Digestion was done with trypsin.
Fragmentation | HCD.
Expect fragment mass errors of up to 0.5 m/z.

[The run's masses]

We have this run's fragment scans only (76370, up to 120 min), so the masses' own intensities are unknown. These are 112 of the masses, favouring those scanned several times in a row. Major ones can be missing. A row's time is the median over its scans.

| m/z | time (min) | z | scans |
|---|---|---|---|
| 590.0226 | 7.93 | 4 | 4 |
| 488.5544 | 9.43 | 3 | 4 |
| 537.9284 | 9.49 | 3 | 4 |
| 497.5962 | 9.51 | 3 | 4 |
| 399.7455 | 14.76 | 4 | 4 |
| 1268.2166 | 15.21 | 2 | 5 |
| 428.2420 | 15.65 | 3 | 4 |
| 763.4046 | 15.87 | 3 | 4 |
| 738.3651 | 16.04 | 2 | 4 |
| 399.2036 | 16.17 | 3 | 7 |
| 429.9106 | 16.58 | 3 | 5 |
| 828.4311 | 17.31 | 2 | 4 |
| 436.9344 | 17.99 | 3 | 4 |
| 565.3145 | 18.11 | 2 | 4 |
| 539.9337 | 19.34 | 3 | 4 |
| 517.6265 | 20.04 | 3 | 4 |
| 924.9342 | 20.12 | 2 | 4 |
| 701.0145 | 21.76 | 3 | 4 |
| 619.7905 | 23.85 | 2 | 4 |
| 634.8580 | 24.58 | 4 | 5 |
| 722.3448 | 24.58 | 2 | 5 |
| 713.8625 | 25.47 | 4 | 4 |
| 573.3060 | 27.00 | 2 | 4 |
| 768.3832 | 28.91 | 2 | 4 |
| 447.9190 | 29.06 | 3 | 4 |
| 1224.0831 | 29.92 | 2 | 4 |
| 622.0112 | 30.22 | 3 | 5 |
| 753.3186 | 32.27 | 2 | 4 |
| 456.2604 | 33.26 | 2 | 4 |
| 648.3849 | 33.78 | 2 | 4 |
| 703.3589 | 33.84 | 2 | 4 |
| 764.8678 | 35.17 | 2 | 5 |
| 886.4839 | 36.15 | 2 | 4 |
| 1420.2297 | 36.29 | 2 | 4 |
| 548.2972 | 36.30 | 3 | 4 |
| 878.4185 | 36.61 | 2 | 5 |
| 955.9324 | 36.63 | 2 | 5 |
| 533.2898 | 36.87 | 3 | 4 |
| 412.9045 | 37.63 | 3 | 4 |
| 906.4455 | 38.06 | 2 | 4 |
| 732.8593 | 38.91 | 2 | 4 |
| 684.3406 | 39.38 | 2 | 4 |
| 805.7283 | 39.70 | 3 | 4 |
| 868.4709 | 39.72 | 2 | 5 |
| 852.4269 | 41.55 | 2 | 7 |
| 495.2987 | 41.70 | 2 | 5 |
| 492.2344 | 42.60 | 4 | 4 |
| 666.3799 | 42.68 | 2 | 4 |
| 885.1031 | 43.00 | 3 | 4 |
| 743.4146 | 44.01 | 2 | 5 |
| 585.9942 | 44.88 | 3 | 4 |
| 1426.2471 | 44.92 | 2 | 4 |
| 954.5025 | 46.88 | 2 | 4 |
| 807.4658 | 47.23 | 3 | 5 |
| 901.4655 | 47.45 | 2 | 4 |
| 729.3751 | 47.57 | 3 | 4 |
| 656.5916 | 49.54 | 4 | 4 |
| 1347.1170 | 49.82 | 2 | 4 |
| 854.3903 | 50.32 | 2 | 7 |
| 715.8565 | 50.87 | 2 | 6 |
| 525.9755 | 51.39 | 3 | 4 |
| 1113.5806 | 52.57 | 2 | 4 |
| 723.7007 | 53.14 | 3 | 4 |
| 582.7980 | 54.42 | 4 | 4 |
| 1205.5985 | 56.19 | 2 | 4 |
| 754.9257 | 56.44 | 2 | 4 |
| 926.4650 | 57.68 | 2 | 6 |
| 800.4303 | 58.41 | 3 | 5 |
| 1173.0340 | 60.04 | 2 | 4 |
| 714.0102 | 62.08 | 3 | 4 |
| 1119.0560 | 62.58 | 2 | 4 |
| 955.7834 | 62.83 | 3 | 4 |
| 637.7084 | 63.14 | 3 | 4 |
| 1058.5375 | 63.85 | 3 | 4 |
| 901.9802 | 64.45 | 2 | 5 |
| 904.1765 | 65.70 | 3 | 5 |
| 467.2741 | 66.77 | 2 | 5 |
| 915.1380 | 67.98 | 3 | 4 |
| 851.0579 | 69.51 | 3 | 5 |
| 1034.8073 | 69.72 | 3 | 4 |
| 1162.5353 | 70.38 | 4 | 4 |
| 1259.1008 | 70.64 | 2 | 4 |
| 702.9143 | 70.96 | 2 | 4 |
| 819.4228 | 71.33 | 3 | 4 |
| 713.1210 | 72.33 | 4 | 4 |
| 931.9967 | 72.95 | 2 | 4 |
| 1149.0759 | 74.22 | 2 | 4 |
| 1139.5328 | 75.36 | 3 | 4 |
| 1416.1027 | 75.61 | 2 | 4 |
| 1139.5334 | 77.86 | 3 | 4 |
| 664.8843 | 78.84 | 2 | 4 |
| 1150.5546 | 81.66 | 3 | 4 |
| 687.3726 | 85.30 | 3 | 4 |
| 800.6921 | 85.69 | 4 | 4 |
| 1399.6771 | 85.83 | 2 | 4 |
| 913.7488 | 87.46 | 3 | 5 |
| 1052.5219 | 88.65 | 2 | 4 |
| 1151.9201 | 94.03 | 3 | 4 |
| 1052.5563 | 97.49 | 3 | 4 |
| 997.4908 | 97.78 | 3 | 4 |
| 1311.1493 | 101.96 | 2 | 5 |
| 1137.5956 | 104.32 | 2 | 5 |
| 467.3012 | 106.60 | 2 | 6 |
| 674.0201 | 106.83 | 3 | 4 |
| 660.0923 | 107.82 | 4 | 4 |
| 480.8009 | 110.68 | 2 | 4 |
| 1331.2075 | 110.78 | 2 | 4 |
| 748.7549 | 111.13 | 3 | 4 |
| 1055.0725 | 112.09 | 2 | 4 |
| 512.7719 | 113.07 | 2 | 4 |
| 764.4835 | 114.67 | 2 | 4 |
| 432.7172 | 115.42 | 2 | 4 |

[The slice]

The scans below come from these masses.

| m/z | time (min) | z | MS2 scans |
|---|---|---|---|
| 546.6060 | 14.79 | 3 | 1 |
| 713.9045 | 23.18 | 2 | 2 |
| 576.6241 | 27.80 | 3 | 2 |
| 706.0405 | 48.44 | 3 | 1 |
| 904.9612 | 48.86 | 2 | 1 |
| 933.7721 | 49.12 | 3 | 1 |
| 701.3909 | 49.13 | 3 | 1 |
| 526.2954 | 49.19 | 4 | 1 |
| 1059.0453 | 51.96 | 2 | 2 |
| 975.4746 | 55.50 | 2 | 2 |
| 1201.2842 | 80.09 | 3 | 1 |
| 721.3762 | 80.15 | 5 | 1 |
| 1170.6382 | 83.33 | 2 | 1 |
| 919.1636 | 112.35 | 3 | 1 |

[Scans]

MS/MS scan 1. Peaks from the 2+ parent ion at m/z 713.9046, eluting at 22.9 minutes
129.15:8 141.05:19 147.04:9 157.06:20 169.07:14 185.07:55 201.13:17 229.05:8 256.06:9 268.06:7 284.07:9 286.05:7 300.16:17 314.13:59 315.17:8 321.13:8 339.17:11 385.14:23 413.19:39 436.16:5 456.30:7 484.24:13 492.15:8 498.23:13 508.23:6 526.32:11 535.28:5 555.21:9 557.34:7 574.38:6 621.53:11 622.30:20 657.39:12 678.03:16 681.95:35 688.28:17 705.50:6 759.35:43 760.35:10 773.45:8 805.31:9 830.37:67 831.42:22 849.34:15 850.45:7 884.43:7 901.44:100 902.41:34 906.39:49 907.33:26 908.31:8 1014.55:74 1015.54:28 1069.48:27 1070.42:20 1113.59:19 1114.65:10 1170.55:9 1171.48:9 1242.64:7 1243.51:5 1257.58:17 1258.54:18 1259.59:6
Labelled peaks:
m/z 147.04: y1 +K
m/z 574.38: y5
m/z 688.28: y6 +N
m/z 759.35: y7 +A
m/z 830.37: y8 +A
m/z 901.44: y9 +A
m/z 1014.55: y10 +L
m/z 1113.59: y11 +V
m/z 1242.64: y12 +E
m/z 622.30: y12++
m/z 657.39: y13++ +A
m/z 185.07: b2 +LA
m/z 314.13: b3 +E
m/z 413.19: b4 +V
m/z 526.32: b5 +L
m/z 129.15: y1-H2O
m/z 884.43: y9-NH3
m/z 508.23: b5-H2O
m/z 906.39: b10-H2O
m/z 157.06: a2
m/z 286.05: a3
m/z 385.14: a4
m/z 498.23: a5
m/z 760.35: y7 isotope
m/z 831.42: y8 isotope
m/z 902.41: y9 isotope
m/z 907.33: b10-H2O isotope
m/z 1015.54: y10 isotope
m/z 1114.65: y11 isotope
m/z 1243.51: y12 isotope
Peptide candidates:
  LAEVLAAANARAEK, secure, 99%

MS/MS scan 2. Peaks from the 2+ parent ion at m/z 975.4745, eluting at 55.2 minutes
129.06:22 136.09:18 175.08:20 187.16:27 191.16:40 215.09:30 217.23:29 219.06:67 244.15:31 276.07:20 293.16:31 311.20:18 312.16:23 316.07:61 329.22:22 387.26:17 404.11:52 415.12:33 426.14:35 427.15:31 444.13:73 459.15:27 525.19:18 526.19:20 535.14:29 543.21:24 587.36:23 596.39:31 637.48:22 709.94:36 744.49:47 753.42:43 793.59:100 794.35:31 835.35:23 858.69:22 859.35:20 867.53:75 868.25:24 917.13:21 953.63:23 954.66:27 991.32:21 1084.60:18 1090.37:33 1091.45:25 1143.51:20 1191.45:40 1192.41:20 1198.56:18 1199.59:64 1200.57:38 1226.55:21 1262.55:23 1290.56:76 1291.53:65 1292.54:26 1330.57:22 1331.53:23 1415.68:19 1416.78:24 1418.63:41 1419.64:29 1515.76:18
Labelled peaks:
m/z 217.23: y2 +VV
m/z 1415.68: y13
m/z 219.06: b2 +M[Oxidation]A
m/z 276.07: b3 +G
m/z 404.11: b4 +Q
m/z 535.14: b5 +M
m/z 835.35: b8 +GNE
m/z 991.32: b9 +R
m/z 1090.37: b10 +V
m/z 1191.45: b11 +T
m/z 596.39: b11++
m/z 1290.56: b12 +V
m/z 1418.63: b13 +Q
m/z 709.94: b13++
m/z 753.42: b14++ +S
m/z 867.53: b16++ +LD
m/z 917.13: b17++ +V
m/z 1226.55: y11-H2O
m/z 191.16: a2
m/z 1262.55: a12
m/z 1091.45: b10 isotope
m/z 1192.41: b11 isotope
m/z 1291.53: b12 isotope
m/z 1419.64: b13 isotope
Peptide candidates:
  M[Oxidation]AGQMGNERVTVQSLDVV, secure, 99%

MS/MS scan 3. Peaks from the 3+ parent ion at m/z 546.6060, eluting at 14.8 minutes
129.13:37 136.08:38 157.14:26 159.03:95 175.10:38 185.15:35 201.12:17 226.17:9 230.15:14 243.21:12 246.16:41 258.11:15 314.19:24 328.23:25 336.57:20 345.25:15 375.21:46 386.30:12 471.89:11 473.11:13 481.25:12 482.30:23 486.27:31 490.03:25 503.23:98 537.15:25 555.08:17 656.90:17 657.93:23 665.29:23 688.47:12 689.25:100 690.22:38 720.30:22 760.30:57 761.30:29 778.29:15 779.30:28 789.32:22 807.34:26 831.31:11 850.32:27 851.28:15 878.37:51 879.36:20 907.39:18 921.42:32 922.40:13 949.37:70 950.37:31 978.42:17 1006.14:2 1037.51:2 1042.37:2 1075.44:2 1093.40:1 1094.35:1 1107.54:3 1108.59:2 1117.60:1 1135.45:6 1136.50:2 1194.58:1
Labelled peaks:
m/z 175.10: y1 +R
m/z 246.16: y2 +A
m/z 375.21: y3 +E
m/z 503.23: y4 +Q
m/z 689.25: y5 +W
m/z 345.25: y5++
m/z 760.30: y6 +A
m/z 831.31: y7 +A
m/z 688.47: y12++
m/z 720.30: b6
m/z 807.34: b7 +S
m/z 878.37: b8 +A
m/z 949.37: b9 +A
m/z 1135.45: b10 +W
m/z 157.14: y1-H2O
m/z 473.11: b4-NH3
m/z 789.32: b7-H2O
m/z 1107.54: a10
m/z 136.08: Imm-Y
m/z 159.03: Imm-W
m/z 690.22: y5 isotope
m/z 761.30: y6 isotope
m/z 879.36: b8 isotope
m/z 950.37: b9 isotope
m/z 1136.50: b10 isotope
Peptide candidates:
  VYRATESAAWQEAR, secure, 99%

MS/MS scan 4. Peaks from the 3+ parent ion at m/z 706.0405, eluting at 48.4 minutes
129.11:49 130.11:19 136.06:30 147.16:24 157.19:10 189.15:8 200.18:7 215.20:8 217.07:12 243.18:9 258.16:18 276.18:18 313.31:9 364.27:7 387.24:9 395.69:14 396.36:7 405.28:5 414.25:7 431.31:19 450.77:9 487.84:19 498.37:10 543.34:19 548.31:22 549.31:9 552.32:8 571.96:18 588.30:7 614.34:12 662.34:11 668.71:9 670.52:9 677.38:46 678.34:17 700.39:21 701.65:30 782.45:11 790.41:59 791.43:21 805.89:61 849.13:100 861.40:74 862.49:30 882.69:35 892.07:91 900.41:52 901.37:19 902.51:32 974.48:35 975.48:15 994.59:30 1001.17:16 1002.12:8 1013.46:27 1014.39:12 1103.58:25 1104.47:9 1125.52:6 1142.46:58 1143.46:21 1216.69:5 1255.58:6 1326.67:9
Labelled peaks:
m/z 147.16: y1 +K
m/z 548.31: y4 +NMR
m/z 677.38: y5 +E
m/z 790.41: y6 +I
m/z 395.69: y6++
m/z 861.40: y7 +A
m/z 431.31: y7++
m/z 974.48: y8 +L
m/z 487.84: y8++
m/z 1103.58: y9 +E
m/z 552.32: y9++
m/z 1216.69: y10 +I
m/z 902.51: y16++
m/z 994.59: y18++ +AL
m/z 200.18: b2 +KA
m/z 313.31: b3 +L
m/z 157.19: b3++
m/z 414.25: b4 +T
m/z 543.34: b5 +E
m/z 614.34: b6 +A
m/z 900.41: b9 +NGD
m/z 450.77: b9++
m/z 1013.46: b10 +I
m/z 1142.46: b11 +E
m/z 571.96: b11++
m/z 1255.58: b12 +L
m/z 1326.67: b13 +A
m/z 129.11: y1-H2O
m/z 498.37: b10-H2O++
m/z 1125.52: b11-NH3
m/z 549.31: y4 isotope
m/z 678.34: y5 isotope
m/z 791.43: y6 isotope
m/z 862.49: y7 isotope
m/z 901.37: b9 isotope
m/z 975.48: y8 isotope
m/z 1014.39: b10 isotope
m/z 1104.47: y9 isotope
m/z 1143.46: b11 isotope
Peptide candidates:
  KALTEANGDIELAIENMRK, secure, 99%

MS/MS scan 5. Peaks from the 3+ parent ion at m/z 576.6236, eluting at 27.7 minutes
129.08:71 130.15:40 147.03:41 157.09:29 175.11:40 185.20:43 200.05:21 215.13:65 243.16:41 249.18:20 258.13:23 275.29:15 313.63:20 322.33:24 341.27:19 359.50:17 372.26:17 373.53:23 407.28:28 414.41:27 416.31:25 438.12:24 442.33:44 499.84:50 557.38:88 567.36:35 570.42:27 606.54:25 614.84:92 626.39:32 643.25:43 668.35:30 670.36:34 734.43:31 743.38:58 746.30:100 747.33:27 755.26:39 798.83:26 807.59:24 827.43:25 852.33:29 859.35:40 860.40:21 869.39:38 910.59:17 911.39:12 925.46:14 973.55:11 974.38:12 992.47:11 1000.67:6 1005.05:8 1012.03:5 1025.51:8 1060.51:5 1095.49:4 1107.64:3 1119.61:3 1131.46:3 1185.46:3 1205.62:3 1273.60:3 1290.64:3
Labelled peaks:
m/z 147.03: y1 +K
m/z 275.29: y2 +Q
m/z 438.12: y3 +Y
m/z 567.36: y4 +E
m/z 668.35: y5 +T
m/z 755.26: y6 +S
m/z 869.39: y7 +N
m/z 185.20: b2 +LA
m/z 341.27: b3 +R
m/z 746.30: b6 +FEE
m/z 373.53: b6++
m/z 859.35: b7 +L
m/z 973.55: b8 +N
m/z 1060.51: b9 +S
m/z 1290.64: b11 +TE
m/z 129.08: y1-H2O
m/z 258.13: y2-NH3
m/z 852.33: y7-NH3
m/z 798.83: y13-H2O++
m/z 1273.60: b11-NH3
m/z 157.09: a2
m/z 747.33: b6 isotope
m/z 860.40: b7 isotope
Peptide candidates:
  LARFEELNSTEYQK, secure, 99%

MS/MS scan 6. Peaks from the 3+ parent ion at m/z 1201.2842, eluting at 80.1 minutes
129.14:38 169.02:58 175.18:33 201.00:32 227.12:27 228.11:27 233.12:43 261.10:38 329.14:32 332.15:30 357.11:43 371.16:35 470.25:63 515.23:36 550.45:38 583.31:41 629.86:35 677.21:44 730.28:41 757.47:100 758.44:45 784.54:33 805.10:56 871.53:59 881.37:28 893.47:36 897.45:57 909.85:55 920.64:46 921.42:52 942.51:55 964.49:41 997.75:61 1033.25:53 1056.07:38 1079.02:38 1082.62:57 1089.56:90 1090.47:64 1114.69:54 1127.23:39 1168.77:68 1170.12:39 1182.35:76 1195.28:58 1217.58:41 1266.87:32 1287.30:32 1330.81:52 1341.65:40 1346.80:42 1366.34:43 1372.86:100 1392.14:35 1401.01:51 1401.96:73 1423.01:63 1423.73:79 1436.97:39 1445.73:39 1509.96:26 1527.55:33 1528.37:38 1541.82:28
Labelled peaks:
m/z 175.18: y1 +R
m/z 757.47: y7
m/z 871.53: y8 +N
m/z 942.51: y9 +A
m/z 1089.56: y10 +F
m/z 1217.58: y11 +K
m/z 1346.80: y12 +E
m/z 1445.73: y13 +V
m/z 805.10: y14++ +Y
m/z 1372.86: y25++
m/z 1436.97: y26++ +K
m/z 1509.96: y27++ +F
m/z 1082.62: y29+++ +II
m/z 1182.35: y32+++ +AVE
m/z 129.14: b2 +GA
m/z 357.11: b4 +VE
m/z 470.25: b5 +I
m/z 583.31: b6 +I
m/z 897.45: b17++
m/z 997.75: b19++ +AE
m/z 1079.02: b20++ +Y
m/z 1330.81: b24++
m/z 1366.34: b25++ +A
m/z 881.37: b24-H2O+++
m/z 1195.28: parent-H2O+++
m/z 758.44: y7 isotope
m/z 1090.47: y10 isotope
Peptide candidates:
  GAVEIIFKGHQDVEAAQAEYVEKFANPFPAAVR, secure, 99%

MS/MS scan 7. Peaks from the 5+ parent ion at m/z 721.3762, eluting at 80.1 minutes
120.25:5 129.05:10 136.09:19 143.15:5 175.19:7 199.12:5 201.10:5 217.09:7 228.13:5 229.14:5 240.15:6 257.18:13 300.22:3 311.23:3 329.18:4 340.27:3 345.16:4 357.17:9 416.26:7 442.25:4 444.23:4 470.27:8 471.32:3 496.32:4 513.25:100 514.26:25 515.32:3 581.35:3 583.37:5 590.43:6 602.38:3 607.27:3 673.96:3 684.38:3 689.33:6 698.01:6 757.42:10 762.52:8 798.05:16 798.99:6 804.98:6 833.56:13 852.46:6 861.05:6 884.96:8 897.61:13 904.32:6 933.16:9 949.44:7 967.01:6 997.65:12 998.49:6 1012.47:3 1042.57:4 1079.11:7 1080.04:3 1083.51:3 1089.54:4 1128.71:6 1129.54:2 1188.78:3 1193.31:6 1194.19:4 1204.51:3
Labelled peaks:
m/z 175.19: y1 +R
m/z 345.16: y3 +AV
m/z 416.26: y4 +A
m/z 513.25: y5 +P
m/z 757.42: y7 +PF
m/z 1089.54: y10 +FAN
m/z 804.98: y14++
m/z 129.05: b2 +GA
m/z 228.13: b3 +V
m/z 357.17: b4 +E
m/z 470.27: b5 +I
m/z 583.37: b6 +I
m/z 698.01: b13++
m/z 762.52: b14++ +E
m/z 798.05: b15++ +A
m/z 833.56: b16++ +A
m/z 933.16: b18++ +QA
m/z 997.65: b19++ +E
m/z 1079.11: b20++ +Y
m/z 1128.71: b21++ +V
m/z 1193.31: b22++ +E
m/z 496.32: y5-NH3
m/z 329.18: a4
m/z 442.25: a5
m/z 257.18: y2-NH3 or y5++
m/z 897.61: b17++ or b9-H2O
m/z 136.09: Imm-Y
m/z 471.32: b5 isotope
m/z 514.26: y5 isotope
Peptide candidates:
  GAVEIIFKGHQDVEAAQAEYVEKFANPFPAAVR isolated at M+1, secure, 99%

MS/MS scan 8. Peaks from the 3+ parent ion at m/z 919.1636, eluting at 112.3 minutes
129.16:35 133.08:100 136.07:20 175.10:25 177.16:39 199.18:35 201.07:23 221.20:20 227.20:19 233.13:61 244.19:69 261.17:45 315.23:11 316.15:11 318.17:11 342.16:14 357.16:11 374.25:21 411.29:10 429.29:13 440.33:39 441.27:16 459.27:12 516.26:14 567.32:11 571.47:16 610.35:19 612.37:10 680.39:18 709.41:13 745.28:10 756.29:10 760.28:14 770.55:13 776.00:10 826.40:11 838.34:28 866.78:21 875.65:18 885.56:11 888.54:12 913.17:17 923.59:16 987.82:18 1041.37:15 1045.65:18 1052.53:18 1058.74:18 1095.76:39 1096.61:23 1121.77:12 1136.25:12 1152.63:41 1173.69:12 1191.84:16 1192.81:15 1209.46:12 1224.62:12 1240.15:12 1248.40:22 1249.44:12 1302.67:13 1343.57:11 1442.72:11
Labelled peaks:
m/z 244.19: y2 +PK
m/z 440.33: y4 +PV
m/z 610.35: y6 +GI
m/z 709.41: y7 +V
m/z 1095.76: y11
m/z 1224.62: y12 +E
m/z 1442.72: y14 +SM
m/z 1191.84: y22++
m/z 1248.40: y23++ +L
m/z 261.17: b2 +FI
m/z 374.25: b3 +L
m/z 129.16: y1-H2O
m/z 233.13: a2
m/z 888.54: a8
m/z 913.17: parent-H2O+++
m/z 441.27: y4 isotope
m/z 1096.61: y11 isotope
Peptide candidates:
  FILLDNTVHLFSMEGSIEVGIPVPK, probable, 90%

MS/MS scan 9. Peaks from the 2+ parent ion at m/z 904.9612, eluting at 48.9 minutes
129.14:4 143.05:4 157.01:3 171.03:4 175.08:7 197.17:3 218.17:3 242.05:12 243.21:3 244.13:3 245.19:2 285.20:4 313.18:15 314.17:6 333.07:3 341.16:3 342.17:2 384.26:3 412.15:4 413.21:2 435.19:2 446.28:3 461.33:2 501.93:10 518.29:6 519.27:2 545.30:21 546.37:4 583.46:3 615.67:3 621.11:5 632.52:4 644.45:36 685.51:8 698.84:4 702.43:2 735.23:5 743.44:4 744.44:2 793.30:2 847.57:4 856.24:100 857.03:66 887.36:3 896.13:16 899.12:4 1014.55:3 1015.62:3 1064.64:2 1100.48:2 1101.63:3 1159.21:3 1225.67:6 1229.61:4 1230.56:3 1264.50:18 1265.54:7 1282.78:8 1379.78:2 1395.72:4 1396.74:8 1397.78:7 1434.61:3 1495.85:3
Labelled peaks:
m/z 175.08: y1 +R
m/z 446.28: y4 +AIS
m/z 545.30: y5 +V
m/z 501.93: y9++
m/z 644.45: y12++ +GLD
m/z 1264.50: b12
m/z 1434.61: b14 +VA
m/z 1100.48: y10-NH3
m/z 129.14: a2
m/z 896.13: parent-H2O++
m/z 546.37: y5 isotope
m/z 1265.54: b12 isotope
Peptide candidates:
  GVSYDGLDRSVDVAISR, secure, 99%

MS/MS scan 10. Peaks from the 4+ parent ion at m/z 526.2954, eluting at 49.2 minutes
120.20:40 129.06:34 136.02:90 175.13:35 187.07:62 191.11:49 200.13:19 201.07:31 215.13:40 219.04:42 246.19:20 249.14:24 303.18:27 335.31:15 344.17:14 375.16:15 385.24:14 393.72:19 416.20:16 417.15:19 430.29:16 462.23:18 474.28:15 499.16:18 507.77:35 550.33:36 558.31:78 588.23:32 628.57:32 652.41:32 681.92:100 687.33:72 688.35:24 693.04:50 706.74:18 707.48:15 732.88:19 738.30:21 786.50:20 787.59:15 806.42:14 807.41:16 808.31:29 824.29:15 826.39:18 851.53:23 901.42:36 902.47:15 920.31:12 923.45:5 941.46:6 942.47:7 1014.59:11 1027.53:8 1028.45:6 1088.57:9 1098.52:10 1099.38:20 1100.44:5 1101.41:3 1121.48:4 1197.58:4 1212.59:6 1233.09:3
Labelled peaks:
m/z 303.18: y2 +RK
m/z 558.31: y5 +GVV
m/z 687.33: y6 +E
m/z 344.17: y6++
m/z 786.50: y7 +V
m/z 393.72: y7++
m/z 901.42: y8 +D
m/z 1014.59: y9 +I
m/z 507.77: y9++
m/z 942.47: y17++
m/z 652.41: y18+++ +A
m/z 219.04: b2 +FA
m/z 1088.57: b10
m/z 129.06: y1-H2O
m/z 385.24: y3-NH3
m/z 1197.58: y11-NH3
m/z 201.07: b2-H2O
m/z 499.16: b5-H2O
m/z 191.11: a2
m/z 120.20: Imm-F
m/z 688.35: y6 isotope
m/z 902.47: y8 isotope
Peptide candidates:
  FAANINKESIIDVEGVVRK, probable, 90%

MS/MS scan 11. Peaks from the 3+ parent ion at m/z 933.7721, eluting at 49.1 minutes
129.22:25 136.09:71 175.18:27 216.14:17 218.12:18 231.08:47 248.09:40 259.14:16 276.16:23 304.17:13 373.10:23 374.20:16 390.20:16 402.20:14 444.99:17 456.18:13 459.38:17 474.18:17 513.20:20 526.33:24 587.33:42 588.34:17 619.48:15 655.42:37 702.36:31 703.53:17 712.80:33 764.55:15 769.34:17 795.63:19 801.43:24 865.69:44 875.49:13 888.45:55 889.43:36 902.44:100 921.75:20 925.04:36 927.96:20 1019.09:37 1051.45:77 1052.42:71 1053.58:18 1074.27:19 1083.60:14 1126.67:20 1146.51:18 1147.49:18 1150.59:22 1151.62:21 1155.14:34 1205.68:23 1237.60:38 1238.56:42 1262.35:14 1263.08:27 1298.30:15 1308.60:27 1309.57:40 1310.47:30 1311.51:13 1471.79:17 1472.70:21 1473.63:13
Labelled peaks:
m/z 175.18: y1 +R
m/z 402.20: y3 +VK
m/z 459.38: y4 +G
m/z 587.33: y5 +Q
m/z 702.36: y6 +D
m/z 801.43: y7 +V
m/z 888.45: y8 +S
m/z 444.99: y8++
m/z 1051.45: y9 +Y
m/z 526.33: y9++
m/z 1150.59: y10 +V
m/z 1237.60: y11 +S
m/z 619.48: y11++
m/z 1308.60: y12 +A
m/z 1471.79: y13 +Y
m/z 875.49: y15++ +N[Deamidated]Y
m/z 1019.09: y18++ +TAD
m/z 1126.67: y20++ +SQ
m/z 1155.14: y21++ +G
m/z 1205.68: y22++ +T
m/z 1263.08: y23++ +N
m/z 276.16: b2 +QF
m/z 390.20: b3 +N
m/z 259.14: b2-NH3
m/z 373.10: b3-NH3
m/z 474.18: b4-NH3
m/z 1147.49: b11-H2O
m/z 248.09: a2
m/z 1146.51: y21-NH3++ or y21-H2O++
m/z 927.96: parent-H2O+++
m/z 136.09: Imm-Y
m/z 588.34: y5 isotope
m/z 703.53: y6 isotope
m/z 889.43: y8 isotope
Peptide candidates:
  QFNTGSQTADN[Deamidated]YYASVYSVDQGVKR, uncertain, 45%
  QFNTGSQTADNYYASVYSVDQGVKR isolated at M+1, outside chance, 5%
  QFNTGSQTADNYYASVYSVDQ[Deamidated]GVKR, outside chance, 5%

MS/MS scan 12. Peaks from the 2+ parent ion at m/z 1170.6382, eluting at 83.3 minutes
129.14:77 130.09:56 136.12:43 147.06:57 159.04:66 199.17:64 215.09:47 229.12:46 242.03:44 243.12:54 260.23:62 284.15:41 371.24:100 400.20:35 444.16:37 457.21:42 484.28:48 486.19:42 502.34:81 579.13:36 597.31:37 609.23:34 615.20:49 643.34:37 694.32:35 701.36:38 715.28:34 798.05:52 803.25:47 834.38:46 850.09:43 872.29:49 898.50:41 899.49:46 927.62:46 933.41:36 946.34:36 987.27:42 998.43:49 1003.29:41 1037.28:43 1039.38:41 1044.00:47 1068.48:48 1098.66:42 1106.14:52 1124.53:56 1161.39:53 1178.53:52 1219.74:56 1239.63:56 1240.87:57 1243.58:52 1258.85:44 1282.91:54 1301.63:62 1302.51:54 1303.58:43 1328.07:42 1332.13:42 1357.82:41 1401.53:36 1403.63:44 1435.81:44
Labelled peaks:
m/z 147.06: y1 +K
m/z 260.23: y2 +L
m/z 502.34: y4 +LE
m/z 371.24: b3 +ALW
m/z 484.28: b4 +L
m/z 597.31: b5 +L
m/z 129.14: y1-H2O
m/z 1161.39: parent-H2O++
m/z 159.04: Imm-W
Peptide candidates:
  ALWLLAGSASRLPEAGEDLELK isolated at M+1, favoured, 80%

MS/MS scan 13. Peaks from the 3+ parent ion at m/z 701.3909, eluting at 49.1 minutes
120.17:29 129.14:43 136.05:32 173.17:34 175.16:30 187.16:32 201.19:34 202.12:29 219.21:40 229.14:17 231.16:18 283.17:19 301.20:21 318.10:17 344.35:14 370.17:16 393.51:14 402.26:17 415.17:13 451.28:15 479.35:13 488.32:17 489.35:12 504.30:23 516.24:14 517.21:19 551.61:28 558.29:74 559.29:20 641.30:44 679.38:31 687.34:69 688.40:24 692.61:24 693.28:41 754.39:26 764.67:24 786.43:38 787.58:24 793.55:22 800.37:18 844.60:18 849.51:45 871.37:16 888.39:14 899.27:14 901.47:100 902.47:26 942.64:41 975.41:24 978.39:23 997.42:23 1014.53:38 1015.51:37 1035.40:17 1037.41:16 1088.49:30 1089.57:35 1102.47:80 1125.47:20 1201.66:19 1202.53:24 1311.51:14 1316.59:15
The same neutral mass as scan 10, in a different charge state and at about the same time. The peaks in common include scan 10's b10, y5, y6, y6++, y7, y8, y9 and y17++.
Labelled peaks:
m/z 402.26: y3 +VRK
m/z 558.29: y5 +GV
m/z 687.34: y6 +E
m/z 344.35: y6++
m/z 786.43: y7 +V
m/z 901.47: y8 +D
m/z 451.28: y8++
m/z 1014.53: y9 +I
m/z 793.55: y14++
m/z 942.64: y17++ +ANI
m/z 517.21: b5
m/z 888.39: b8 +NKE
m/z 975.41: b9 +S
m/z 488.32: b9++
m/z 1088.49: b10 +I
m/z 1201.66: b11 +I
m/z 1316.59: b12 +D
m/z 129.14: y1-H2O
m/z 871.37: b8-NH3
m/z 479.35: b9-H2O++
m/z 978.39: b18++ or y18++
m/z 559.29: y5 isotope
m/z 688.40: y6 isotope
m/z 787.58: y7 isotope
m/z 902.47: y8 isotope
Peptide candidates:
  FAANINKESIIDVEGVVRK, secure, 99%

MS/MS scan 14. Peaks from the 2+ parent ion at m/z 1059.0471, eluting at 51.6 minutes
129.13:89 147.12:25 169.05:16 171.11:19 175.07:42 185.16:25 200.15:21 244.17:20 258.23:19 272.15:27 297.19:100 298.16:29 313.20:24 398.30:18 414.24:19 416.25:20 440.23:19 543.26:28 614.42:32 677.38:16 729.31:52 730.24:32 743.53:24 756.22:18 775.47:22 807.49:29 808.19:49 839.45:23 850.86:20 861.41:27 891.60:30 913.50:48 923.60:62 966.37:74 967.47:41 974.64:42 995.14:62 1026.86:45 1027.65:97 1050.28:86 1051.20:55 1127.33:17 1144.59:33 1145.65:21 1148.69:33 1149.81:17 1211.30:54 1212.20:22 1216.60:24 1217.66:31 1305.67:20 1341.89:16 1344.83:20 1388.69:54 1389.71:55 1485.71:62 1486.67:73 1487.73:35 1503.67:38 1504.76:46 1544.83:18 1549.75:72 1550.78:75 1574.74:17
Compared with scan 4, this peptide measures about 0.98 Da heavier. The peaks in common include that scan's b4, b5, b6, y1, y5, y7, y8 and y10.
Labelled peaks:
m/z 147.12: y1 +K
m/z 677.38: y5
m/z 861.41: y7 +AI
m/z 974.64: y8 +L
m/z 1216.60: y10 +IE
m/z 1388.69: y12 +GD
m/z 1503.67: y13 +N[Deamidated]
m/z 1574.74: y14 +A
m/z 995.14: y18++
m/z 200.15: b2 +KA
m/z 313.20: b3 +L
m/z 414.24: b4 +T
m/z 543.26: b5 +E
m/z 614.42: b6 +A
m/z 729.31: b7 +N[Deamidated]
m/z 129.13: y1-H2O
m/z 416.25: y3-H2O
m/z 743.53: y13-H2O++
m/z 1050.28: parent-H2O++
m/z 1389.71: y12 isotope
Peptide candidates:
  KALTEAN[Deamidated]GDIELAIENMRK, secure, 98%

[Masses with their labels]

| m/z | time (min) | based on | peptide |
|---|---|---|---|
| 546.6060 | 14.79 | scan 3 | VYRATESAAWQEAR |
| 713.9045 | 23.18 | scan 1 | LAEVLAAANARAEK |
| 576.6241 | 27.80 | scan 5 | LARFEELNSTEYQK |
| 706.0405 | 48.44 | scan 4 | KALTEANGDIELAIENMRK |
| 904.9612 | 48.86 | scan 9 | GVSYDGLDRSVDVAISR |
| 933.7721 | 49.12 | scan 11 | QFNTGSQTADN[Deamidated]YYASVYSVDQGVKR (only a guess) |
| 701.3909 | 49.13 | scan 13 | FAANINKESIIDVEGVVRK |
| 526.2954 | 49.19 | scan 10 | FAANINKESIIDVEGVVRK |
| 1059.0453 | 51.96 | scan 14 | KALTEAN[Deamidated]GDIELAIENMRK |
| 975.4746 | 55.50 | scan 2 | M[Oxidation]AGQMGNERVTVQSLDVV |
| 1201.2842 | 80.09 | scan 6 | GAVEIIFKGHQDVEAAQAEYVEKFANPFPAAVR |
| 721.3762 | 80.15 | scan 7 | GAVEIIFKGHQDVEAAQAEYVEKFANPFPAAVR isolated at M+1 |
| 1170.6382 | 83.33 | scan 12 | ALWLLAGSASRLPEAGEDLELK isolated at M+1 (uncertain) |
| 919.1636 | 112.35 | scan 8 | FILLDNTVHLFSMEGSIEVGIPVPK |